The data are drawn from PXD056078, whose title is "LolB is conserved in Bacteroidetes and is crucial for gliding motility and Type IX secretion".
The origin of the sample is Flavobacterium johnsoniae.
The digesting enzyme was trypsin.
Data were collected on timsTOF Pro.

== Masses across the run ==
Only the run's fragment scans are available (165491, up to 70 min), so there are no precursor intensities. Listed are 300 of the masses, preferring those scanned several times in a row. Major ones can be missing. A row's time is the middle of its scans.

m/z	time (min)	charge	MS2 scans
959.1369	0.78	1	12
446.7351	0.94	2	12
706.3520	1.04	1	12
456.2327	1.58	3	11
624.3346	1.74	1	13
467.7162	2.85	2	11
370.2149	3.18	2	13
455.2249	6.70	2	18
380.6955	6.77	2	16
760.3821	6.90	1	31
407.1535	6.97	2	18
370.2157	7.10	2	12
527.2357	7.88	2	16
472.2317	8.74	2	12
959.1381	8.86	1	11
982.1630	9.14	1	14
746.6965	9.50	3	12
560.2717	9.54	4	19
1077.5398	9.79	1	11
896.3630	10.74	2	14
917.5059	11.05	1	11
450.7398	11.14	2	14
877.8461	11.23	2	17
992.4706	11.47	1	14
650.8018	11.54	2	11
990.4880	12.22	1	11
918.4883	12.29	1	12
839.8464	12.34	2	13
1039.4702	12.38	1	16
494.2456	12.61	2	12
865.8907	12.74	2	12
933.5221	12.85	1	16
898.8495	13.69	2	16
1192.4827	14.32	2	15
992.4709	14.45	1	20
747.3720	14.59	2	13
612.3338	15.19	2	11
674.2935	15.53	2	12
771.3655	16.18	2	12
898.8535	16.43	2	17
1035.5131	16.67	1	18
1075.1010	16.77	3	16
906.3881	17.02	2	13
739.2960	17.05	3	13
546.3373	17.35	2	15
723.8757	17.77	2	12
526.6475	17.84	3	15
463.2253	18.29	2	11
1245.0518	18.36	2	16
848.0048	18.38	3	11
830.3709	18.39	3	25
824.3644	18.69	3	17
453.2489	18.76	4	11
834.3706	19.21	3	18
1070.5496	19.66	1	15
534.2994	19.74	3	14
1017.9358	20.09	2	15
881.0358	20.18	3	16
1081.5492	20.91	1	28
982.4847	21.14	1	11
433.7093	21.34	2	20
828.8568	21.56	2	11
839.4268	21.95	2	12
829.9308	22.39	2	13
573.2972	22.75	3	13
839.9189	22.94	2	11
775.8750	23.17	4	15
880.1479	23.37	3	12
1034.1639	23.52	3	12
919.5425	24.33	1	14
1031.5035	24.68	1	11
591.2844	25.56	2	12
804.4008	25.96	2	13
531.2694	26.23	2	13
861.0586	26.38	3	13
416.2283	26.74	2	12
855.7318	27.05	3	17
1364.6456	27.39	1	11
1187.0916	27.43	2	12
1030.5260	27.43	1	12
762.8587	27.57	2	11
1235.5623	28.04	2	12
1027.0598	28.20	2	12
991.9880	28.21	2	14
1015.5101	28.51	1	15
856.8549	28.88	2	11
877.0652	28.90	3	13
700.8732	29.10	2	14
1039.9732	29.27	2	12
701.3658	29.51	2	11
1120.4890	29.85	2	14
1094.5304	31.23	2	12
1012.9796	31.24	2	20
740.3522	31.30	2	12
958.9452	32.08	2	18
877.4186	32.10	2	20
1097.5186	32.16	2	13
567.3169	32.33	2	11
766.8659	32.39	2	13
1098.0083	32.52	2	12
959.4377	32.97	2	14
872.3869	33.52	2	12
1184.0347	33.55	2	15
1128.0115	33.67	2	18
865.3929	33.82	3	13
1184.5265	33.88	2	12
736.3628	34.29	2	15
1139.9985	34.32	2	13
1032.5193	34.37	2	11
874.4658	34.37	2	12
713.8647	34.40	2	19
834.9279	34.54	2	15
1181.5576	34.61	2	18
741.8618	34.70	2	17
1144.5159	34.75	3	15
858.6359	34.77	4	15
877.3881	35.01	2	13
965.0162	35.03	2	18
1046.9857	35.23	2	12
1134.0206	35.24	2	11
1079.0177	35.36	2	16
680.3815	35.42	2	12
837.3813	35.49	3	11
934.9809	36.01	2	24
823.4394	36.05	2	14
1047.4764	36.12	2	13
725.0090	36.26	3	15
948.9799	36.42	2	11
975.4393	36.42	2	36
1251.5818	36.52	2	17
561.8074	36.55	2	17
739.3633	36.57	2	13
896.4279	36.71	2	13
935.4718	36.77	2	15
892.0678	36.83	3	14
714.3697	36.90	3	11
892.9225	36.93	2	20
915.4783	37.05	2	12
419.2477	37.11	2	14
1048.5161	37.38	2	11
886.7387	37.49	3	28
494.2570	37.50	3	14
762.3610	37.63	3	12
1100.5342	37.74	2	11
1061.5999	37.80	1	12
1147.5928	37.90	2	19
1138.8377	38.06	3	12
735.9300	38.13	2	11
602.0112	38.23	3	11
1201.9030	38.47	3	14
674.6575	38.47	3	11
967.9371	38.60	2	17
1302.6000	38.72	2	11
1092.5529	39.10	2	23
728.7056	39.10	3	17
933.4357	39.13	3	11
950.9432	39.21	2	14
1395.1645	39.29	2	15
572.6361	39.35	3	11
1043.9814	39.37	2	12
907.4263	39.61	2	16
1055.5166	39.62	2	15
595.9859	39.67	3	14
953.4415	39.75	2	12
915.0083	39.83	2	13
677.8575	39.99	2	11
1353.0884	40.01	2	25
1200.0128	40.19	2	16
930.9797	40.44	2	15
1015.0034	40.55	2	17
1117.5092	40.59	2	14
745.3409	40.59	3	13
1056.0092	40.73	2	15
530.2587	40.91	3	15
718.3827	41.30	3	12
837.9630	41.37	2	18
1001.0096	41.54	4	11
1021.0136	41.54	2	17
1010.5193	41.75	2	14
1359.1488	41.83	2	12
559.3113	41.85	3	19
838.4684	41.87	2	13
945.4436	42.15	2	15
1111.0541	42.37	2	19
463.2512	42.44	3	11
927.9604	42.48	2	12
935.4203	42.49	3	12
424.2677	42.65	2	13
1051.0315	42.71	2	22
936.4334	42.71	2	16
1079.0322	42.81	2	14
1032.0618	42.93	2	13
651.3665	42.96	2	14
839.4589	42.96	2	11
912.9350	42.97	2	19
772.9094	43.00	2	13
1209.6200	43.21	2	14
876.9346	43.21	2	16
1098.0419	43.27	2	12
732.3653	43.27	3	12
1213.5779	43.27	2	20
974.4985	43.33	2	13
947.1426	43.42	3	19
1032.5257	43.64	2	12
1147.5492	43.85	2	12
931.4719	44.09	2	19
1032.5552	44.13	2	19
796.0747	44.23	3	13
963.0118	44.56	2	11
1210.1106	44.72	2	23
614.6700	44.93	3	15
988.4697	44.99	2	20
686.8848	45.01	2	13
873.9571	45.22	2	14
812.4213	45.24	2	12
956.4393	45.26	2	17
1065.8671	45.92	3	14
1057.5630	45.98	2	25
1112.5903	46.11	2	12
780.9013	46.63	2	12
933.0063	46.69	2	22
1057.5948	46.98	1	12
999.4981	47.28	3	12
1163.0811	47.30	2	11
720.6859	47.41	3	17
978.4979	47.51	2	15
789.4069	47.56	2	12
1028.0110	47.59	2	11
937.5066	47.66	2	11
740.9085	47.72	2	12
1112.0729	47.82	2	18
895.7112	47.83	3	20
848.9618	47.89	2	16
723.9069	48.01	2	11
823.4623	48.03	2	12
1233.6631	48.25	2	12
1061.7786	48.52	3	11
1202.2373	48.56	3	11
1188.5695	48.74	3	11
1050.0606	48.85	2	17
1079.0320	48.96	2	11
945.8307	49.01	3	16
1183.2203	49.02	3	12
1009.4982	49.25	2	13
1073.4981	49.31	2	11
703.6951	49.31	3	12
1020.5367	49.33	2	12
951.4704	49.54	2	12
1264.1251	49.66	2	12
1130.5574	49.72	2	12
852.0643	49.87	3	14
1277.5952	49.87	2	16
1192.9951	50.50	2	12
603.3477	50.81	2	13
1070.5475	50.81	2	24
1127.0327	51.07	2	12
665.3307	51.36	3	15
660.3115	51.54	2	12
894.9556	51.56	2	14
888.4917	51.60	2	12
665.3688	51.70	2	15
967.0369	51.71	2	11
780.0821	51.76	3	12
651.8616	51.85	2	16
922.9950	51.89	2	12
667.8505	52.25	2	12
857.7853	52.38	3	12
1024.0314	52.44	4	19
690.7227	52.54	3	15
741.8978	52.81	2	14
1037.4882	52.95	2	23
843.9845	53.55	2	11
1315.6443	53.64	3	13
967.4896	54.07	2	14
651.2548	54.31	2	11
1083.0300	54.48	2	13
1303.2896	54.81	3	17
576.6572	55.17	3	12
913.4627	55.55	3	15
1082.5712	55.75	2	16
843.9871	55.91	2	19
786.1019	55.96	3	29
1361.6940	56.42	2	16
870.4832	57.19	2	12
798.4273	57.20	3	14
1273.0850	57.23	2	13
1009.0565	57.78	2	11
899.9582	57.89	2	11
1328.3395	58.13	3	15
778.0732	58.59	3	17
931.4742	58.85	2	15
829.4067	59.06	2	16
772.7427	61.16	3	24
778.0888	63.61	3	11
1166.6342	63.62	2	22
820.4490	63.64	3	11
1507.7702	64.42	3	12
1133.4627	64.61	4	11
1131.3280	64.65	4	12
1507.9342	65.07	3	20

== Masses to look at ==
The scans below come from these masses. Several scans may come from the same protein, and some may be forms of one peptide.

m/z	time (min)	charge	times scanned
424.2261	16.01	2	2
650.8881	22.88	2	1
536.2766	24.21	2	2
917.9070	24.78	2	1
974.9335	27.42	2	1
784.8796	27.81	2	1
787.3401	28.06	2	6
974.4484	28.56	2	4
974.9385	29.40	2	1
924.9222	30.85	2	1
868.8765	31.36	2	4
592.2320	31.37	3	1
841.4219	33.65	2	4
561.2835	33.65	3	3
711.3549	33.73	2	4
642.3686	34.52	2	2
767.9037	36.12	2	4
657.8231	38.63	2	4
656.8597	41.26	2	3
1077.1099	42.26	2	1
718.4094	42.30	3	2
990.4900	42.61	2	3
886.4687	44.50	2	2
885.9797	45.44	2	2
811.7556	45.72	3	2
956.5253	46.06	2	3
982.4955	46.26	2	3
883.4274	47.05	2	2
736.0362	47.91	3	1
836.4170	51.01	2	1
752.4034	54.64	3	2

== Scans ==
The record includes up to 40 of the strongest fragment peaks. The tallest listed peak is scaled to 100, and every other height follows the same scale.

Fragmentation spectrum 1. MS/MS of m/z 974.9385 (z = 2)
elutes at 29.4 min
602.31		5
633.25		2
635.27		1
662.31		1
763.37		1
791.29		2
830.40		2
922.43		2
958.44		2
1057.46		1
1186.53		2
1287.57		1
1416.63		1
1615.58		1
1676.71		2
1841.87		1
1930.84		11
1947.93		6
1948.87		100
Peak identities: 1057.46 -> y9, 1186.53 -> y10, 1287.57 -> y11, 1416.63 -> y12, 662.31 -> b6, 763.37 -> b7, 635.27 -> y11-H2O²⁺, 1948.87 -> prec
Possible identities:
1. INAAYQ(deam)TENSFQDAGYR (35%)
2. IN(deam)AAYQTENSFQDAGYR (20%)
3. something else (45%)
The peaks do not settle the modification site.
Source protein: TonB-dependent siderophore receptor (Fjoh_2282, A5FHK9), if the peptide is right

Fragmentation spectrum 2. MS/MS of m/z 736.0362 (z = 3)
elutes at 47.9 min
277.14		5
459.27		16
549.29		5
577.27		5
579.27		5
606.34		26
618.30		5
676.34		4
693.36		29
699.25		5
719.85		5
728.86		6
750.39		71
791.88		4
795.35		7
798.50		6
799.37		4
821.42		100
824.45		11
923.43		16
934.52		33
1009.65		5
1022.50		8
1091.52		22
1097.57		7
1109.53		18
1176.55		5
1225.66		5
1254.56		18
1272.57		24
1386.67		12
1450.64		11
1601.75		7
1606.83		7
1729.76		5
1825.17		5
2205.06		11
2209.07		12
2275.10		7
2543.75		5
Peak identities: 459.27 -> y4, 606.34 -> y5, 693.36 -> y6, 750.39 -> y7, 821.42 -> y8, 934.52 -> y9, 1097.57 -> y10, 549.29 -> y10²⁺, 923.43 -> b9, 1022.50 -> b10, 1109.53 -> b11, 1272.57 -> b12, 728.86 -> b14²⁺, 676.34 -> y6-NH3, 1091.52 -> b11-H2O, 1254.56 -> b12-H2O, 719.85 -> b14-H2O²⁺, 791.88 -> b16-H2O²⁺
Possible identities:
1. KPYSGFGGEVSYLAGSFGLNR (45%)
2. KPYSGFGGEVSYIAGSFGLNR (45%)
Leucine and isoleucine cannot be told apart here.
Source protein: TonB-dependent siderophore receptor (Fjoh_2282, A5FHK9)

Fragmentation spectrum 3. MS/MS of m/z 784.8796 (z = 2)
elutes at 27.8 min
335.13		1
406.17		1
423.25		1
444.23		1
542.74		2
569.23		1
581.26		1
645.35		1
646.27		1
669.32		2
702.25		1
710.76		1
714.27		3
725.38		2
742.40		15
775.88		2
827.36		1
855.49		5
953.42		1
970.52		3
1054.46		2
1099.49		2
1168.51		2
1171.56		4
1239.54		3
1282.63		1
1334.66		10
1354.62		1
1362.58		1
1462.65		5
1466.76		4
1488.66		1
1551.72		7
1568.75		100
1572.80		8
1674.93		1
Peak identities: 645.35 -> y5, 742.40 -> y6, 855.49 -> y7, 970.52 -> y8, 1334.66 -> y11, 714.27 -> b6, 827.36 -> b7, 725.38 -> y6-NH3, 775.88 -> prec-H2O²⁺, 1568.75 -> prec
Possible identities:
1. SFYSNDLPMKNPR (90%)
Source protein: TonB-dependent siderophore receptor (Fjoh_2282, A5FHK9)

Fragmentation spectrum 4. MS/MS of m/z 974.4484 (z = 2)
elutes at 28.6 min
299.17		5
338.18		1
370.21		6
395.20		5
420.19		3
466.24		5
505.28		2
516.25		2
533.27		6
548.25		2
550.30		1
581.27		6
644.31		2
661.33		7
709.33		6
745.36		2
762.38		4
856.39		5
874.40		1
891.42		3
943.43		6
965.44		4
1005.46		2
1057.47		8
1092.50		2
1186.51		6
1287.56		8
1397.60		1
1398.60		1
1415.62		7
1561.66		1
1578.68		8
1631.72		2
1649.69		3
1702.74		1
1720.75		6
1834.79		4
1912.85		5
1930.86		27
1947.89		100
Peak identities: 338.18 -> y2, 395.20 -> y3, 466.24 -> y4, 581.27 -> y5, 709.33 -> y6, 856.39 -> y7, 943.43 -> y8, 1057.47 -> y9, 1186.51 -> y10, 1287.56 -> y11, 1415.62 -> y12, 1578.68 -> y13, 1720.75 -> y15, 1834.79 -> y16, 299.17 -> b3, 370.21 -> b4, 533.27 -> b5, 661.33 -> b6, 762.38 -> b7, 891.42 -> b8, 1005.46 -> b9, 1092.50 -> b10, 1397.60 -> y12-H2O, 1398.60 -> y12-NH3, 1561.66 -> y13-NH3, 1631.72 -> y14-H2O, 1702.74 -> y15-H2O, 516.25 -> b5-NH3, 644.31 -> b6-NH3, 745.36 -> b7-NH3, 874.40 -> b8-NH3, 505.28 -> a5, 965.44 -> prec-H2O²⁺, 1947.89 -> prec, 420.19 -> int. NAAY
Possible identities:
1. INAAYQTENSFQDAGYR (99%)
Source protein: TonB-dependent siderophore receptor (Fjoh_2282, A5FHK9)

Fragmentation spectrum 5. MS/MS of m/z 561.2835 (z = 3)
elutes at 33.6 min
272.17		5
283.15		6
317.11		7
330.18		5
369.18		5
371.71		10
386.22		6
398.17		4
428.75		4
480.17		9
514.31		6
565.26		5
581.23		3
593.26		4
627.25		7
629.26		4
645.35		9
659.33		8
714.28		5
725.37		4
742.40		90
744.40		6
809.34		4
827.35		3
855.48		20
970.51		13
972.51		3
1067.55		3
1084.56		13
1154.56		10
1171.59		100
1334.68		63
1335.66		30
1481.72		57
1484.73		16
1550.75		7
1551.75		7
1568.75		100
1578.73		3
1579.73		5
Against scan 3, the neutral mass is about 113.08 Da heavier. The peaks in common include that scan's y5, y6, y7 and y8. Shifted by that mass: that scan's b6 to 827.35 (b7 here).
Peak identities: 272.17 -> y2, 386.22 -> y3, 514.31 -> y4, 645.35 -> y5, 742.40 -> y6, 371.71 -> y6²⁺, 855.48 -> y7, 970.51 -> y8, 1084.56 -> y9, 1171.59 -> y10, 1481.72 -> y12, 1568.75 -> y13, 827.35 -> b7, 369.18 -> y3-NH3, 725.37 -> y6-NH3, 1154.56 -> y10-NH3, 1550.75 -> y13-H2O, 330.18 -> b3-H2O, 809.34 -> b7-H2O, 317.11 -> int. SND, 480.17 -> int. YSND, 1551.75 -> y13-H2O M+1
Possible identities:
1. LSFYSNDLPMKNPR (99%)
Source protein: TonB-dependent siderophore receptor (Fjoh_2282, A5FHK9)

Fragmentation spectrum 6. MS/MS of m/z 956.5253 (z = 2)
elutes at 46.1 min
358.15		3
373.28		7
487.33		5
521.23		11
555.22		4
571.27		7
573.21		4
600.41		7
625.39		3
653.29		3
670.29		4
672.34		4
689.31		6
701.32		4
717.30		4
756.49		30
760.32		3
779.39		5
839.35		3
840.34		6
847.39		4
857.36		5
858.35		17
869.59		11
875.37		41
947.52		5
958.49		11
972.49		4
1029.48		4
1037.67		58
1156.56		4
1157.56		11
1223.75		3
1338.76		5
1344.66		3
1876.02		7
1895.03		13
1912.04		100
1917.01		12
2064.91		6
Peak identities: 373.28 -> y3, 600.41 -> y5, 756.49 -> y7, 869.59 -> y8, 1037.67 -> y10, 1223.75 -> y12, 1338.76 -> y13, 689.31 -> b7, 875.37 -> b9, 1156.56 -> b12, 857.36 -> b9-H2O, 858.35 -> b9-NH3, 847.39 -> a9, 947.52 -> prec-H2O²⁺, 1912.04 -> prec
Possible identities:
1. GNITTSDGEPAIGVNIILK (90%)
Source protein: TonB-dependent siderophore receptor (Fjoh_2282, A5FHK9)

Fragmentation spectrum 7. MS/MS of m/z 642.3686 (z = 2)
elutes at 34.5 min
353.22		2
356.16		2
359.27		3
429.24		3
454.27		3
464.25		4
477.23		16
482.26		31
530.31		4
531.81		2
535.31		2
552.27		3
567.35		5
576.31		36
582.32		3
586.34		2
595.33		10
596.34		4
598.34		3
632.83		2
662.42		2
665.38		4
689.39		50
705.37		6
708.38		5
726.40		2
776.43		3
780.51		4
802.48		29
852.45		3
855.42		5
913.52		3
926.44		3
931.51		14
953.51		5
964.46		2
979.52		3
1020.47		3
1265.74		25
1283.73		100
Peak identities: 477.23 -> y4, 576.31 -> y5, 689.39 -> y6, 802.48 -> y7, 931.51 -> y8, 530.31 -> y9²⁺, 353.22 -> b3, 482.26 -> b4, 913.52 -> y8-H2O, 464.25 -> b4-H2O, 1283.73 -> prec
Possible identities:
1. (pyro)-QLKEIIVTNSR (99%)
Source protein: TonB-dependent siderophore receptor (Fjoh_2282, A5FHK9)

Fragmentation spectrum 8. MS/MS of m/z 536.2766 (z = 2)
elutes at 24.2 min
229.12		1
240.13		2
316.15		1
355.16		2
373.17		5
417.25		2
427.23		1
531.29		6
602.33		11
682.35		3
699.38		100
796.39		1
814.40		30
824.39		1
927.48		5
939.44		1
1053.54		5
Peak identities: 417.25 -> y3, 531.29 -> y4, 602.33 -> y5, 699.38 -> y6, 814.40 -> y7, 927.48 -> y8, 373.17 -> b4, 682.35 -> y6-NH3, 796.39 -> y7-H2O, 240.13 -> b3-H2O, 355.16 -> b4-H2O, 229.12 -> int. LD, 316.15 -> int. SLD
Possible identities:
1. GSLDPANIER (99%)
Source protein: TonB-dependent siderophore receptor (Fjoh_2282, A5FHK9)

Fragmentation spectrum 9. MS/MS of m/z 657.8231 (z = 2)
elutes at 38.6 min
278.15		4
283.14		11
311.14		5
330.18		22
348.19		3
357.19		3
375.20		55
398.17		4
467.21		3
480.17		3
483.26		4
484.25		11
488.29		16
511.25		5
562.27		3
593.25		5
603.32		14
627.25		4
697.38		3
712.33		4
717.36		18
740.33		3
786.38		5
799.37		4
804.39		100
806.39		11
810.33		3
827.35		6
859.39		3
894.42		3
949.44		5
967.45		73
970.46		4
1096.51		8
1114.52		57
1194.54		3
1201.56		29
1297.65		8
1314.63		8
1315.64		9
Compared with scan 5, this peptide measures about 367.20 Da lighter. Shared peaks include scan 5's b7. Moved by the same mass: that scan's y5 to 278.15 (y2 here), y6 to 375.20 (y3 here), y7 to 488.29 (y4 here), y8 to 603.32 (y5 here), y9 to 717.36 (y6 here).
Peak identities: 278.15 -> y2, 375.20 -> y3, 488.29 -> y4, 603.32 -> y5, 717.36 -> y6, 804.39 -> y7, 967.45 -> y8, 1114.52 -> y9, 1201.56 -> y10, 348.19 -> b3, 511.25 -> b4, 712.33 -> b6, 827.35 -> b7, 357.19 -> y3-H2O, 786.38 -> y7-H2O, 949.44 -> y8-H2O, 1096.51 -> y9-H2O, 330.18 -> b3-H2O, 810.33 -> b7-NH3, 483.26 -> a4, 1314.63 -> prec, 283.14 -> int. FY-CO, 311.14 -> int. FY, 398.17 -> int. SFY, 480.17 -> int. YSND, 1315.64 -> prec M+1
Possible identities:
1. LSFYSNDLPMK (99%)
Source protein: TonB-dependent siderophore receptor (Fjoh_2282, A5FHK9)

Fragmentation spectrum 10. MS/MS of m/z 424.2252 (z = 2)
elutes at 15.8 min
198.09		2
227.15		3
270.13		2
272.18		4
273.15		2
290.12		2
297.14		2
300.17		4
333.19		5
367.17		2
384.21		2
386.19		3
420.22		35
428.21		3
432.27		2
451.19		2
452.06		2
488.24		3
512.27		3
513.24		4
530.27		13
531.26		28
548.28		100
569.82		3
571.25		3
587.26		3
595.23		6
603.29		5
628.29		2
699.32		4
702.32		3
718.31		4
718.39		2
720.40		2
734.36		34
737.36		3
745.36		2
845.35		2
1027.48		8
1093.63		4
Peak identities: 333.19 -> y3, 420.22 -> y4, 548.28 -> y5, 734.36 -> y6, 300.17 -> b2, 530.27 -> y5-H2O, 531.26 -> y5-NH3, 272.18 -> a2
Possible identities:
1. LWQSTGR (95%)
Source protein: TonB-dependent siderophore receptor (Fjoh_2282, A5FHK9)

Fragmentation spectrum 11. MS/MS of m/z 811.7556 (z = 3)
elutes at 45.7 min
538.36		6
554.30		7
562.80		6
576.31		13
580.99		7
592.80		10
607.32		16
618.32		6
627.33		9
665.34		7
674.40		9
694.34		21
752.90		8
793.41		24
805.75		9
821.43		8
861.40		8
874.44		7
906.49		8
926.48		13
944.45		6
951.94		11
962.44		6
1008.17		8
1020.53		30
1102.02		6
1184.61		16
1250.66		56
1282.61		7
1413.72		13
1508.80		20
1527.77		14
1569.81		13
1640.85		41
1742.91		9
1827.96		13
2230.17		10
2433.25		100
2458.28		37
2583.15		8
Peak identities: 607.32 -> y5, 694.34 -> y6, 793.41 -> y7, 906.49 -> y8, 1020.53 -> y9, 926.48 -> b8, 576.31 -> b10²⁺, 1250.66 -> b11, 1413.72 -> b12, 1527.77 -> b13, 1640.85 -> b14, 805.75 -> prec-H2O³⁺, 2433.25 -> prec
Possible identities:
1. MPLKNVENPQVYNIVSSELMK (90%)
Source protein: TonB-dependent siderophore receptor (Fjoh_2282, A5FHK9)

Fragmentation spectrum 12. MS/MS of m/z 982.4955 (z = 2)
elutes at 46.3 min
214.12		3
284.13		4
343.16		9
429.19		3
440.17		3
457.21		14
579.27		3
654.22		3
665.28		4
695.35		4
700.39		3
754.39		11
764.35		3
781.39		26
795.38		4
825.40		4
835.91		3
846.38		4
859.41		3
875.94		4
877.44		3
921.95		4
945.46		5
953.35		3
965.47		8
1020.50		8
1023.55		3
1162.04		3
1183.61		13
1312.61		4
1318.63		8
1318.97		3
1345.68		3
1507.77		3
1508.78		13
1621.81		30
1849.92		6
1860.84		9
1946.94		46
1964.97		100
Peak identities: 1183.61 -> y10, 1507.77 -> y13, 754.39 -> y13²⁺, 1621.81 -> y14, 875.94 -> y15²⁺, 1849.92 -> y16, 214.12 -> b2, 343.16 -> b3, 457.21 -> b4, 781.39 -> b7, 440.17 -> b4-NH3, 665.28 -> b6-NH3, 764.35 -> b7-NH3
Possible identities:
1. NVENPQVYNIVSSELMK (90%)
Source protein: TonB-dependent siderophore receptor (Fjoh_2282, A5FHK9)

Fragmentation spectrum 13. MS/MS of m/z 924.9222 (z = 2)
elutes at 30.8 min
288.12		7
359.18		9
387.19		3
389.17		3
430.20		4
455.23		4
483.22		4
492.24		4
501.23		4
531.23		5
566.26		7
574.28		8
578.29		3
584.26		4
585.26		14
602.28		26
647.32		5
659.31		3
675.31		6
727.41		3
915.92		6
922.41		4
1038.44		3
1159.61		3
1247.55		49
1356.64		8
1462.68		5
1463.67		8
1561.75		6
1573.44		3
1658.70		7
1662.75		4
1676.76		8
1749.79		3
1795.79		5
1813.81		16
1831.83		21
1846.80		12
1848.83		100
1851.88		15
Peak identities: 922.41 -> y8, 1247.55 -> y11, 1462.68 -> y13, 1561.75 -> y14, 1676.76 -> y15, 288.12 -> b3, 387.19 -> b4, 501.23 -> b5, 602.28 -> b6, 675.31 -> y6-H2O, 483.22 -> b5-H2O, 584.26 -> b6-H2O, 585.26 -> b6-NH3, 915.92 -> prec-H2O²⁺, 430.20 -> int. DVNT, 1463.67 -> y13 M+1
Possible identities:
1. TADVNTPLDDNDNAAFR (90%)
Source protein: TonB-dependent siderophore receptor (Fjoh_2282, A5FHK9)

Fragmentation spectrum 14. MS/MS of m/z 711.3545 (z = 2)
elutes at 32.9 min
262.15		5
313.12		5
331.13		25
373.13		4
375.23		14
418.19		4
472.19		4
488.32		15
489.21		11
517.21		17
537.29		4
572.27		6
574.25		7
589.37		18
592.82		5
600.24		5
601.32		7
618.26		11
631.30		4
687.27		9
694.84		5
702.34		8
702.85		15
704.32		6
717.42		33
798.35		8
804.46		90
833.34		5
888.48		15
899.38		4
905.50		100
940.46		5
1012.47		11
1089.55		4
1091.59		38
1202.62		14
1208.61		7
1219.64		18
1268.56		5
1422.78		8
Peak identities: 262.15 -> y2, 375.23 -> y3, 488.32 -> y4, 589.37 -> y5, 717.42 -> y6, 804.46 -> y7, 905.50 -> y8, 1091.59 -> y9, 1219.64 -> y10, 331.13 -> b3, 517.21 -> b4, 618.26 -> b5, 833.34 -> b7, 888.48 -> y8-NH3, 537.29 -> y9-H2O²⁺, 1202.62 -> y10-NH3, 601.32 -> y10-H2O²⁺, 313.12 -> b3-H2O, 600.24 -> b5-H2O, 687.27 -> b6-H2O, 489.21 -> a4, 702.34 -> prec-H2O²⁺, 702.85 -> prec-NH3²⁺, 418.19 -> int. TSQT
Possible identities:
1. SDQWTSQTILSR (99%)
Source protein: TonB-dependent siderophore receptor (Fjoh_2282, A5FHK9)

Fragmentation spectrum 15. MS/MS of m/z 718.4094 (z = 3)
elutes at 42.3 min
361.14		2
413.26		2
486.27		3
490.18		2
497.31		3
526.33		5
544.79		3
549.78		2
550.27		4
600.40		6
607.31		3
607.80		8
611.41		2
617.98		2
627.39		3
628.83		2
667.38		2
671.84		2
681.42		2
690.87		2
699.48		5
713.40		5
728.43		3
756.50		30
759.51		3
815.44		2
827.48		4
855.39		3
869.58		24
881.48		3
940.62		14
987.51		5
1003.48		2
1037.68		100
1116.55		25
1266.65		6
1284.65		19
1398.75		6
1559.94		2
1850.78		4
Relative to scan 6, the neutral mass is about 241.17 Da heavier. The peaks in common include that scan's y5, y7, y8 and y10. Shifted by that mass: that scan's b9 to 1116.55 (b11 here).
Peak identities: 600.40 -> y5, 699.48 -> y6, 756.50 -> y7, 869.58 -> y8, 940.62 -> y9, 1037.68 -> y10, 713.40 -> y14²⁺, 413.26 -> b4, 526.33 -> b5, 627.39 -> b6, 728.43 -> b7, 987.51 -> b10, 1116.55 -> b11, 607.31 -> b12²⁺, 1284.65 -> b13, 549.78 -> b11-H2O²⁺, 550.27 -> b11-NH3²⁺, 1266.65 -> b13-H2O, 361.14 -> int. TSDG
Possible identities:
1. IKGNITTSDGEPAIGVNIILK (99%)
Source protein: TonB-dependent siderophore receptor (Fjoh_2282, A5FHK9)

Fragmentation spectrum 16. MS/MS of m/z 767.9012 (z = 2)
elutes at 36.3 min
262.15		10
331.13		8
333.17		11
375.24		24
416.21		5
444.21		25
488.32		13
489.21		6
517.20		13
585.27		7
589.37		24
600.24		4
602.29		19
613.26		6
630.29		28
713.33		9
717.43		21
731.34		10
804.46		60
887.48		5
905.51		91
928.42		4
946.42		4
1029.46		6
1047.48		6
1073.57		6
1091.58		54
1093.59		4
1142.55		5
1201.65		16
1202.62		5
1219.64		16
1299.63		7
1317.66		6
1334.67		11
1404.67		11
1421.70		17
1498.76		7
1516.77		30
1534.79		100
Compared with scan 14, the neutral mass is about 113.09 Da heavier. The peaks in common include scan 14's y3, y4, y5, y6, y7, y8, y9 and y10. Shifted by that mass: that scan's b3 to 444.21 (b4 here), b4 to 630.29 (b5 here), b5 to 731.34 (b6 here), b7 to 946.42 (b8 here).
Peak identities: 262.15 -> y2, 375.24 -> y3, 488.32 -> y4, 589.37 -> y5, 717.43 -> y6, 804.46 -> y7, 905.51 -> y8, 1091.58 -> y9, 1219.64 -> y10, 1334.67 -> y11, 1421.70 -> y12, 444.21 -> b4, 630.29 -> b5, 731.34 -> b6, 946.42 -> b8, 1047.48 -> b9, 1073.57 -> y9-H2O, 1202.62 -> y10-NH3, 1404.67 -> y12-NH3, 613.26 -> b5-NH3, 713.33 -> b6-H2O, 928.42 -> b8-H2O, 1029.46 -> b9-H2O, 1142.55 -> b10-H2O, 416.21 -> a4, 602.29 -> a5, 1534.79 -> prec, 331.13 -> int. SDQ, 517.20 -> int. SDQW
Possible identities:
1. ISDQWTSQTILSR (99%)
Source protein: TonB-dependent siderophore receptor (Fjoh_2282, A5FHK9)

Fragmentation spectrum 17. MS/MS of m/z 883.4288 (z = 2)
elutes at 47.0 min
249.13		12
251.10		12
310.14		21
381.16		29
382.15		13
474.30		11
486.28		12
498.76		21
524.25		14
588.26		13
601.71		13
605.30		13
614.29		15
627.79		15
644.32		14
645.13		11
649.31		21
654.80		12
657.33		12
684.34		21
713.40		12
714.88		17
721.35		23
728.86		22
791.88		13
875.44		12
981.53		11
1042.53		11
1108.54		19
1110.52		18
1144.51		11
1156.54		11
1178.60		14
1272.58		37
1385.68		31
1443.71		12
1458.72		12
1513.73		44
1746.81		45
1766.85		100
Peak identities: 310.14 -> y3, 657.33 -> y6, 1272.58 -> b12, 1385.68 -> b13, 728.86 -> b14²⁺, 1513.73 -> b15, 627.79 -> b12-H2O²⁺, 684.34 -> b13-H2O²⁺, 791.88 -> b16-H2O²⁺
Possible identities:
1. KPYSGFGGEVSYIAGSF (60%)
2. KPYSGFGGEVSYLAGSF (5%)
3. something else (35%)
Leucine and isoleucine cannot be told apart here.
Source protein: TonB-dependent siderophore receptor (Fjoh_2282, A5FHK9), if the peptide is right

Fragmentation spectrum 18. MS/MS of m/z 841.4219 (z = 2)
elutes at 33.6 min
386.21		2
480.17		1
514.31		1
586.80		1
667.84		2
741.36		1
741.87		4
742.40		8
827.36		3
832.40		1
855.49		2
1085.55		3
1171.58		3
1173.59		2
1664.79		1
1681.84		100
The same neutral mass as scan 5, at another charge and at about the same time. Shared peaks include scan 5's b7, y3, y4, y6, y7 and y10.
Peak identities: 386.21 -> y3, 514.31 -> y4, 742.40 -> y6, 855.49 -> y7, 1171.58 -> y10, 667.84 -> y11²⁺, 741.36 -> y12²⁺, 827.36 -> b7, 1681.84 -> prec
Possible identities:
1. LSFYSNDLPMKNPR (99%)
Source protein: TonB-dependent siderophore receptor (Fjoh_2282, A5FHK9)

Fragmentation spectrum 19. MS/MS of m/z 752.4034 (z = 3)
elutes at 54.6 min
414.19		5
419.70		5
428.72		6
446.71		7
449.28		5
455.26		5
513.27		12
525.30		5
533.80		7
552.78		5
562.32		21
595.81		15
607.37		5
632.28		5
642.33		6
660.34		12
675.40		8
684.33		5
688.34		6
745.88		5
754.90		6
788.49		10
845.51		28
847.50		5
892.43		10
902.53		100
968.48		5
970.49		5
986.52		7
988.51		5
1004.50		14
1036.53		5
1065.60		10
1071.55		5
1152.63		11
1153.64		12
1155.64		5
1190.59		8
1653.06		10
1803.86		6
Peak identities: 562.32 -> y5, 675.40 -> y6, 788.49 -> y7, 845.51 -> y8, 902.53 -> y9, 1065.60 -> y10, 1152.63 -> y11, 513.27 -> b6, 660.34 -> b7, 1004.50 -> b11, 1190.59 -> b13, 642.33 -> b7-H2O, 1153.64 -> y11 M+1
Possible identities:
1. GPSGTLFGSSLVSYGGLINTVTK (90%)
Source protein: TonB-dependent siderophore receptor (Fjoh_2282, A5FHK9)

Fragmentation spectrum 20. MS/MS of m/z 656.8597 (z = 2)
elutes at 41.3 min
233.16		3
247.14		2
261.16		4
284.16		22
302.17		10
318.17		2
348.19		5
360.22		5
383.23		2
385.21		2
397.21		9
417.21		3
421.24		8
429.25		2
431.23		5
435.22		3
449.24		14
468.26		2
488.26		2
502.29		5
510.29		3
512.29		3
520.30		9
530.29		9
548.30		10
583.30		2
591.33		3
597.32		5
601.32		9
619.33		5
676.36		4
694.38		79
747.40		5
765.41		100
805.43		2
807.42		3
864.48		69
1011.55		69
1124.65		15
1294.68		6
Peak identities: 397.21 -> y3, 510.29 -> y4, 597.32 -> y5, 694.38 -> y6, 765.41 -> y7, 864.48 -> y8, 1011.55 -> y9, 1124.65 -> y10, 302.17 -> b3, 449.24 -> b4, 548.30 -> b5, 676.36 -> y6-H2O, 747.40 -> y7-H2O, 284.16 -> b3-H2O, 431.23 -> b4-H2O, 421.24 -> a4, 233.16 -> int. IF-CO, 247.14 -> int. FV, 261.16 -> int. IF
Possible identities:
1. TSIFVAPSLSYK (99%)
Source protein: TonB-dependent siderophore receptor (Fjoh_2282, A5FHK9)

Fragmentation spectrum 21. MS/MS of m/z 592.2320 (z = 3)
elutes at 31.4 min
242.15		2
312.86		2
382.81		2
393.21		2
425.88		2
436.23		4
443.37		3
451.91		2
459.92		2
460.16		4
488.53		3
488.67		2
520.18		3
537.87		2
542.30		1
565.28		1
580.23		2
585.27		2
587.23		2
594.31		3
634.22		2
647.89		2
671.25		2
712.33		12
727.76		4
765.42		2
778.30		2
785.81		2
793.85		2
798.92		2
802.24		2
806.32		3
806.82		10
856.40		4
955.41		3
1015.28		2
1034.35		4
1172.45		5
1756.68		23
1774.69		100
Peak identities: 436.23 -> y3, 565.28 -> y4, 712.33 -> y5, 856.40 -> y7, 634.22 -> y10²⁺, 806.32 -> y14²⁺
Possible identities:
1. YGTVSEEDGSFEFNR plus a calcium ion in place of two protons (+37.947 Da), site not determined (40%)
2. something else (60%)
Source protein: TonB-dependent siderophore receptor (Fjoh_2282, A5FHK9), if the peptide is right

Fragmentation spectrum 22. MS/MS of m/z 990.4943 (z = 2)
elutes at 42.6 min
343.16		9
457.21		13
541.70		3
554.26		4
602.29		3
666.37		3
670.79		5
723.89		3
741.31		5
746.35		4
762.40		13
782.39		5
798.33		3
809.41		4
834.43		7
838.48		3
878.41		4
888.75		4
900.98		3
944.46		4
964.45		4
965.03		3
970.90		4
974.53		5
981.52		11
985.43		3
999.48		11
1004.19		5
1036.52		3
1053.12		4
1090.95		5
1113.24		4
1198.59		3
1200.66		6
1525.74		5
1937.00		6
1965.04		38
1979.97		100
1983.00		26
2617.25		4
Relative to scan 12, this peptide measures about 16.00 Da heavier. The peaks in common include scan 12's b3 and b4. Moved by the same mass, divided by the ion's charge: scan 12's y13²⁺ to 762.40.
Peak identities: 809.41 -> y7, 1036.52 -> y9, 762.40 -> y13²⁺, 343.16 -> b3, 457.21 -> b4, 554.26 -> b5, 944.46 -> b8
Possible identities:
1. NVENPQVYNIVSSELM(ox)K (90%)
Source protein: TonB-dependent siderophore receptor (Fjoh_2282, A5FHK9)

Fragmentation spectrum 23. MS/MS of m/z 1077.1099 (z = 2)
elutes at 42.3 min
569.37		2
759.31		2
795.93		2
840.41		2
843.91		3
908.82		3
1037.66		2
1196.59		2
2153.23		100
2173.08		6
Peak identities: 1037.66 -> y10, 1196.59 -> b12-NH3, 2153.23 -> prec
Possible identities:
1. IKGNITTSDGEPAIGVNIILK (60%)
2. something else (40%)
Source protein: TonB-dependent siderophore receptor (Fjoh_2282, A5FHK9), if the peptide is right

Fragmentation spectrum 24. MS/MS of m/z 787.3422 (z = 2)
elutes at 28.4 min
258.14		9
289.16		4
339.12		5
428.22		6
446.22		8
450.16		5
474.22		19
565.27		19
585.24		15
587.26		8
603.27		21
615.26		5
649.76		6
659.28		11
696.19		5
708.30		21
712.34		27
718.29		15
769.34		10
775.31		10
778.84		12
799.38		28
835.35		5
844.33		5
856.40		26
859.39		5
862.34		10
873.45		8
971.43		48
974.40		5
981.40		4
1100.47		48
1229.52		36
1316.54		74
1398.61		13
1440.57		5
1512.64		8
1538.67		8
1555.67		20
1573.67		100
Peak identities: 289.16 -> y2, 565.27 -> y4, 712.34 -> y5, 799.38 -> y6, 856.40 -> y7, 971.43 -> y8, 1100.47 -> y9, 1229.52 -> y10, 615.26 -> y10²⁺, 1316.54 -> y11, 708.30 -> y12²⁺, 258.14 -> b3, 474.22 -> b5, 603.27 -> b6, 718.29 -> b7, 775.31 -> b8, 862.34 -> b9, 649.76 -> y11-H2O²⁺, 1398.61 -> y12-NH3, 585.24 -> b6-H2O, 844.33 -> b9-H2O, 446.22 -> a5, 778.84 -> prec-NH3²⁺, 1573.67 -> prec
Possible identities:
1. GTVSEEDGSFEFNR (99%)
Source protein: TonB-dependent siderophore receptor (Fjoh_2282, A5FHK9)

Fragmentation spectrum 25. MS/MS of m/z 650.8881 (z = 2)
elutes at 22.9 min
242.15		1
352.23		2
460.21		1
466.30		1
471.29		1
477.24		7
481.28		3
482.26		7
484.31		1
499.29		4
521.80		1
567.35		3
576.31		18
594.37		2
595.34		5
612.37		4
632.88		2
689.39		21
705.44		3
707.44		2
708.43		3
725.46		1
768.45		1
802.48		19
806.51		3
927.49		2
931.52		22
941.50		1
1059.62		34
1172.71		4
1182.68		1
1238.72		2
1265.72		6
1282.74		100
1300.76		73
Relative to scan 7, the neutral mass is about 17.04 Da heavier. Shared peaks include scan 7's y4, y5, y6, y7 and y8.
Peak identities: 477.24 -> y4, 576.31 -> y5, 689.39 -> y6, 802.48 -> y7, 931.52 -> y8, 1059.62 -> y9, 1172.71 -> y10, 499.29 -> b4, 612.37 -> b5, 725.46 -> b6, 460.21 -> y4-NH3, 521.80 -> y9-NH3²⁺, 352.23 -> b3-H2O, 481.28 -> b4-H2O, 482.26 -> b4-NH3, 594.37 -> b5-H2O, 595.34 -> b5-NH3, 707.44 -> b6-H2O, 708.43 -> b6-NH3, 806.51 -> b7-H2O, 471.29 -> a4, 1300.76 -> prec, 484.31 -> int. LKEI
Possible identities:
1. QLKEIIVTNSR (99%)
Source protein: TonB-dependent siderophore receptor (Fjoh_2282, A5FHK9)

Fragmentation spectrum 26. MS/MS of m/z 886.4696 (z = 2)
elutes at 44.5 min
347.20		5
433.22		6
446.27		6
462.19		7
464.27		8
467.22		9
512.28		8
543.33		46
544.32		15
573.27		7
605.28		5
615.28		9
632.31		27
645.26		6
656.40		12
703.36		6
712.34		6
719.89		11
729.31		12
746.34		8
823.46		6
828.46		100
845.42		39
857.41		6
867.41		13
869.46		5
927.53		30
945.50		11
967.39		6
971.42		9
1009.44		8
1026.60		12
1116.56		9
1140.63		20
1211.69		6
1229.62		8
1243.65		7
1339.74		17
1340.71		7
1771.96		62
Peak identities: 446.27 -> y4, 543.33 -> y5, 656.40 -> y6, 828.46 -> y8, 927.53 -> y9, 464.27 -> y9²⁺, 1026.60 -> y10, 1140.63 -> y11, 1211.69 -> y12, 1339.74 -> y13, 719.89 -> y14²⁺, 632.31 -> b6, 746.34 -> b7, 845.42 -> b8, 1229.62 -> b12, 615.28 -> b6-NH3, 729.31 -> b7-NH3
Possible identities:
1. GFEVQANVVN(deam)GLPGLTR (95%)
Source protein: TonB-dependent siderophore receptor (Fjoh_2282, A5FHK9)

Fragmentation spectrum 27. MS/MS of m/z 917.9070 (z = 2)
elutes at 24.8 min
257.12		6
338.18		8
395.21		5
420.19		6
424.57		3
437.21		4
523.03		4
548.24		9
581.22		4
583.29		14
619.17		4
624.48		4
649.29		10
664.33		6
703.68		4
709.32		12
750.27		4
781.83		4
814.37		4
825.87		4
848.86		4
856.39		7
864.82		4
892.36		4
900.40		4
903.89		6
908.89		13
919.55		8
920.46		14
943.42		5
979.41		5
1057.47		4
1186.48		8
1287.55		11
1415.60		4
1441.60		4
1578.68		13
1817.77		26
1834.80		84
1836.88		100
Against scan 4, the neutral mass is about 113.08 Da lighter. Recurring here: scan 4's y3, y6, y7, y8, y9, y11, y12 and y13. Shifted by that mass: scan 4's b4 to 257.12 (b3 here), b5 to 420.19 (b4 here), b6 to 548.24 (b5 here), b7 to 649.29 (b6 here), b10 to 979.41 (b9 here).
Peak identities: 338.18 -> y2, 395.21 -> y3, 709.32 -> y6, 856.39 -> y7, 943.42 -> y8, 1057.47 -> y9, 1287.55 -> y11, 1415.60 -> y12, 1578.68 -> y13, 257.12 -> b3, 420.19 -> b4, 548.24 -> b5, 649.29 -> b6, 979.41 -> b9, 908.89 -> prec-H2O²⁺
Possible identities:
1. NAAYQTENSFQDAGYR (99%)
Source protein: TonB-dependent siderophore receptor (Fjoh_2282, A5FHK9)

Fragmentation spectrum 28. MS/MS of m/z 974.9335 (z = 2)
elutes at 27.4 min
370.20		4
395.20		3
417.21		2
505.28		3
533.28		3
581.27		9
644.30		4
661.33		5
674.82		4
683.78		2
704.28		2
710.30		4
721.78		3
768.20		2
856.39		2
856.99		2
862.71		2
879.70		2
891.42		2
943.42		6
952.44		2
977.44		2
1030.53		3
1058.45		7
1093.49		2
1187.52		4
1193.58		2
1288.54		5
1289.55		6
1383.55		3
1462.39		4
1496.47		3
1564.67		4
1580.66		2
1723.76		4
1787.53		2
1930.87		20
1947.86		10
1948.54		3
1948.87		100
Relative to scan 4, this peptide measures about 0.97 Da heavier. Shared peaks include scan 4's b4, b5, b6, b8, y3, y5, y7 and y8. Moved by the same mass: scan 4's b10 to 1093.49, y9 to 1058.45, y11 to 1288.54.
Peak identities: 395.20 -> y3, 581.27 -> y5, 856.39 -> y7, 943.42 -> y8, 1058.45 -> y9, 1187.52 -> y10, 1288.54 -> y11, 370.20 -> b4, 533.28 -> b5, 661.33 -> b6, 891.42 -> b8, 1093.49 -> b10, 644.30 -> b6-NH3, 505.28 -> a5, 1948.87 -> prec, 1289.55 -> y11 M+1
Possible identities:
1. INAAYQTEN(deam)SFQDAGYR (99%)
Source protein: TonB-dependent siderophore receptor (Fjoh_2282, A5FHK9)

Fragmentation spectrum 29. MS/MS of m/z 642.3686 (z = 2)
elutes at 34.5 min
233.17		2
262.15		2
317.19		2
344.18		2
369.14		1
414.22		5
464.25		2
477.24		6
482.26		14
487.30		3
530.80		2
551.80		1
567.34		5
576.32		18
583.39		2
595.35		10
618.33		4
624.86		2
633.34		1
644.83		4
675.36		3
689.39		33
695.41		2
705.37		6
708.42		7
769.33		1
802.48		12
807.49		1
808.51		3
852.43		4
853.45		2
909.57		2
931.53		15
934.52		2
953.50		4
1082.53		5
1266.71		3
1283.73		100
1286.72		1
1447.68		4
Same precursor as scan 7 and at about the same time. Shared peaks include scan 7's b4, y4, y5, y6, y7 and y8.
Peak identities: 262.15 -> y2, 477.24 -> y4, 576.32 -> y5, 689.39 -> y6, 802.48 -> y7, 931.53 -> y8, 482.26 -> b4, 595.35 -> b5, 708.42 -> b6, 807.49 -> b7, 464.25 -> b4-H2O, 1283.73 -> prec
Possible identities:
1. (pyro)-QLKEIIVTNSR (99%)
Source protein: TonB-dependent siderophore receptor (Fjoh_2282, A5FHK9)
Another precursor seems to contribute: LSETFSMAVAAR (2+), giving 317.19 -> y3, 487.30 -> y5, 705.37 -> y7, 1082.53 -> y10

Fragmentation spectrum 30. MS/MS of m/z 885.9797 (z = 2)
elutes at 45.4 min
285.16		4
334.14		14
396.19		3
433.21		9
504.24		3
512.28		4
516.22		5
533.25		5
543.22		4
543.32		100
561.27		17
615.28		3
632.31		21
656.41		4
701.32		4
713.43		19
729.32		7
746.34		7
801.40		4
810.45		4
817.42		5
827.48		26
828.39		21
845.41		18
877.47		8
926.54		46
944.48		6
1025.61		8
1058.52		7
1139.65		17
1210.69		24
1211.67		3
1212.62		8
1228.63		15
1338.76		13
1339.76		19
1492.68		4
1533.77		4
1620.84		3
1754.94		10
Relative to scan 26, this peptide measures about 0.98 Da lighter. Recurring here: scan 26's b6, b7, b8, y5 and y6. Moved by the same mass: scan 26's b12 to 1228.63, y8 to 827.48, y9 to 926.54, y10 to 1025.61, y11 to 1139.65.
Peak identities: 543.32 -> y5, 656.41 -> y6, 713.43 -> y7, 827.48 -> y8, 926.54 -> y9, 1025.61 -> y10, 1139.65 -> y11, 1210.69 -> y12, 1338.76 -> y13, 334.14 -> b3, 433.21 -> b4, 561.27 -> b5, 632.31 -> b6, 746.34 -> b7, 845.41 -> b8, 944.48 -> b9, 1058.52 -> b10, 1228.63 -> b12, 810.45 -> y8-NH3, 615.28 -> b6-NH3, 729.32 -> b7-NH3, 828.39 -> b8-NH3, 817.42 -> a8, 877.47 -> prec-NH3²⁺, 285.16 -> int. ANV, 504.24 -> int. FEVQ, 1339.76 -> y13 M+1
Possible identities:
1. GFEVQANVVNGLPGLTR (99%)
Source protein: TonB-dependent siderophore receptor (Fjoh_2282, A5FHK9)

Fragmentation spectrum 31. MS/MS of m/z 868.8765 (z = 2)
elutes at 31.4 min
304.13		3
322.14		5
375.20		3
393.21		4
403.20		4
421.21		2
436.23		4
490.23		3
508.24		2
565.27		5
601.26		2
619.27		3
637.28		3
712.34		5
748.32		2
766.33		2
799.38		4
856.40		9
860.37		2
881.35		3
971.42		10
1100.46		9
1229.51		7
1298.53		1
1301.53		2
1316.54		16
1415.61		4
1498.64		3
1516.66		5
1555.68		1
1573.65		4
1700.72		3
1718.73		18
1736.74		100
Compared with scan 24, this peptide measures about 163.07 Da heavier. The peaks in common include scan 24's y4, y5, y6, y7, y8, y9, y10 and y11. Shifted by that mass: that scan's b3 to 421.21 (b4 here), b5 to 637.28 (b6 here), b6 to 766.33 (b7 here), b7 to 881.35 (b8 here).
Peak identities: 436.23 -> y3, 565.27 -> y4, 712.34 -> y5, 799.38 -> y6, 856.40 -> y7, 971.42 -> y8, 1100.46 -> y9, 1229.51 -> y10, 1316.54 -> y11, 1415.61 -> y12, 1516.66 -> y13, 322.14 -> b3, 421.21 -> b4, 508.24 -> b5, 637.28 -> b6, 766.33 -> b7, 881.35 -> b8, 1301.53 -> b12, 1298.53 -> y11-H2O, 1498.64 -> y13-H2O, 1555.68 -> y14-H2O, 304.13 -> b3-H2O, 403.20 -> b4-H2O, 490.23 -> b5-H2O, 619.27 -> b6-H2O, 748.32 -> b7-H2O, 393.21 -> a4, 1736.74 -> prec
Possible identities:
1. YGTVSEEDGSFEFNR (99%)
Source protein: TonB-dependent siderophore receptor (Fjoh_2282, A5FHK9)

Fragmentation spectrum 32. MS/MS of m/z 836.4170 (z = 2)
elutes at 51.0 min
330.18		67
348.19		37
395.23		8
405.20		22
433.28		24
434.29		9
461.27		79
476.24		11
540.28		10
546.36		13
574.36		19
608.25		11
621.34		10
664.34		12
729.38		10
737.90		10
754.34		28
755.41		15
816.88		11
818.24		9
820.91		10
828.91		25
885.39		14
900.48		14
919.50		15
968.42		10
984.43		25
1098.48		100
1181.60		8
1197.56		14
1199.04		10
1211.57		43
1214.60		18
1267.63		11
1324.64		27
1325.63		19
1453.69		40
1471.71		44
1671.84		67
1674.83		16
Peak identities: 405.20 -> y3, 476.24 -> y4, 754.34 -> y6, 984.43 -> y8, 1098.48 -> y9, 1211.57 -> y10, 1324.64 -> y11, 1471.71 -> y12, 348.19 -> b3, 461.27 -> b4, 574.36 -> b5, 1267.63 -> b11, 1453.69 -> y12-H2O, 330.18 -> b3-H2O, 900.48 -> b8-H2O, 433.28 -> a4, 1671.84 -> prec
Possible identities:
1. LSFLINTEFMAEEK (99%)
Source protein: TonB-dependent siderophore receptor (Fjoh_2282, A5FHK9)

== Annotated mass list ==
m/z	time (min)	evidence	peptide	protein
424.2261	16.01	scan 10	LWQSTGR	TonB-dependent siderophore receptor (A5FHK9)
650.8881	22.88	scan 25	QLKEIIVTNSR	TonB-dependent siderophore receptor (A5FHK9)
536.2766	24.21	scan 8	GSLDPANIER	TonB-dependent siderophore receptor (A5FHK9)
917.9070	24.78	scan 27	NAAYQTENSFQDAGYR	TonB-dependent siderophore receptor (A5FHK9)
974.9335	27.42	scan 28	INAAYQTEN(deam)SFQDAGYR	TonB-dependent siderophore receptor (A5FHK9)
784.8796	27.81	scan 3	SFYSNDLPMKNPR	TonB-dependent siderophore receptor (A5FHK9)
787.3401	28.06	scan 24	GTVSEEDGSFEFNR	TonB-dependent siderophore receptor (A5FHK9)
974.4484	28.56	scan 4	INAAYQTENSFQDAGYR	TonB-dependent siderophore receptor (A5FHK9)
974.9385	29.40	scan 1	INAAYQ(deam)TENSFQDAGYR (only a guess)	TonB-dependent siderophore receptor (A5FHK9), if the peptide is right
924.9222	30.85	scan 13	TADVNTPLDDNDNAAFR	TonB-dependent siderophore receptor (A5FHK9)
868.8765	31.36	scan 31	YGTVSEEDGSFEFNR	TonB-dependent siderophore receptor (A5FHK9)
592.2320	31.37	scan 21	YGTVSEEDGSFEFNR with a calcium ion in place of two protons (+37.947 Da); the site is not settled (only a guess)	TonB-dependent siderophore receptor (A5FHK9), if the peptide is right
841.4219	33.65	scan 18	LSFYSNDLPMKNPR	TonB-dependent siderophore receptor (A5FHK9)
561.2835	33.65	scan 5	LSFYSNDLPMKNPR	TonB-dependent siderophore receptor (A5FHK9)
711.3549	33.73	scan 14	SDQWTSQTILSR	TonB-dependent siderophore receptor (A5FHK9)
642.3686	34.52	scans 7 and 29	(pyro)-QLKEIIVTNSR	TonB-dependent siderophore receptor (A5FHK9)
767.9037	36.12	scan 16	ISDQWTSQTILSR	TonB-dependent siderophore receptor (A5FHK9)
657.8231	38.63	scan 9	LSFYSNDLPMK	TonB-dependent siderophore receptor (A5FHK9)
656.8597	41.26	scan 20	TSIFVAPSLSYK	TonB-dependent siderophore receptor (A5FHK9)
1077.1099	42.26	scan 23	IKGNITTSDGEPAIGVNIILK (uncertain)	TonB-dependent siderophore receptor (A5FHK9), if the peptide is right
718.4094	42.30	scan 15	IKGNITTSDGEPAIGVNIILK	TonB-dependent siderophore receptor (A5FHK9)
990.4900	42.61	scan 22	NVENPQVYNIVSSELM(ox)K	TonB-dependent siderophore receptor (A5FHK9)
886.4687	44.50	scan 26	GFEVQANVVN(deam)GLPGLTR	TonB-dependent siderophore receptor (A5FHK9)
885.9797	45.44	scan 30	GFEVQANVVNGLPGLTR	TonB-dependent siderophore receptor (A5FHK9)
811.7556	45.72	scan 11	MPLKNVENPQVYNIVSSELMK	TonB-dependent siderophore receptor (A5FHK9)
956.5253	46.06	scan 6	GNITTSDGEPAIGVNIILK	TonB-dependent siderophore receptor (A5FHK9)
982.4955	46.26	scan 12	NVENPQVYNIVSSELMK	TonB-dependent siderophore receptor (A5FHK9)
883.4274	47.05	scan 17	KPYSGFGGEVSYIAGSF (uncertain)	TonB-dependent siderophore receptor (A5FHK9), if the peptide is right
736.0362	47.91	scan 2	KPYSGFGGEVSYLAGSFGLNR (I or L uncertain)	TonB-dependent siderophore receptor (A5FHK9)
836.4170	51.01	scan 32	LSFLINTEFMAEEK	TonB-dependent siderophore receptor (A5FHK9)
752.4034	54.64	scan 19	GPSGTLFGSSLVSYGGLINTVTK	TonB-dependent siderophore receptor (A5FHK9)

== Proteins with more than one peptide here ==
- Scans 2, 3, 4, 5, 6, 7, 8, 9, 10, 11, 12, 13, 14, 15, 16, 18, 19, 20, 22, 24, 25, 26, 27, 28, 29, 30, 31 and 32: 22 peptides of TonB-dependent siderophore receptor (Fjoh_2282, A5FHK9). These scans cover residues 34-54, 58-72, 114-124, 138-158, 178-184, 196-222, 228-271, 273-318, 323-336, 364-377 and 388-400 of its 809 residues. Scans 1, 17, 21 and 23 may belong here too.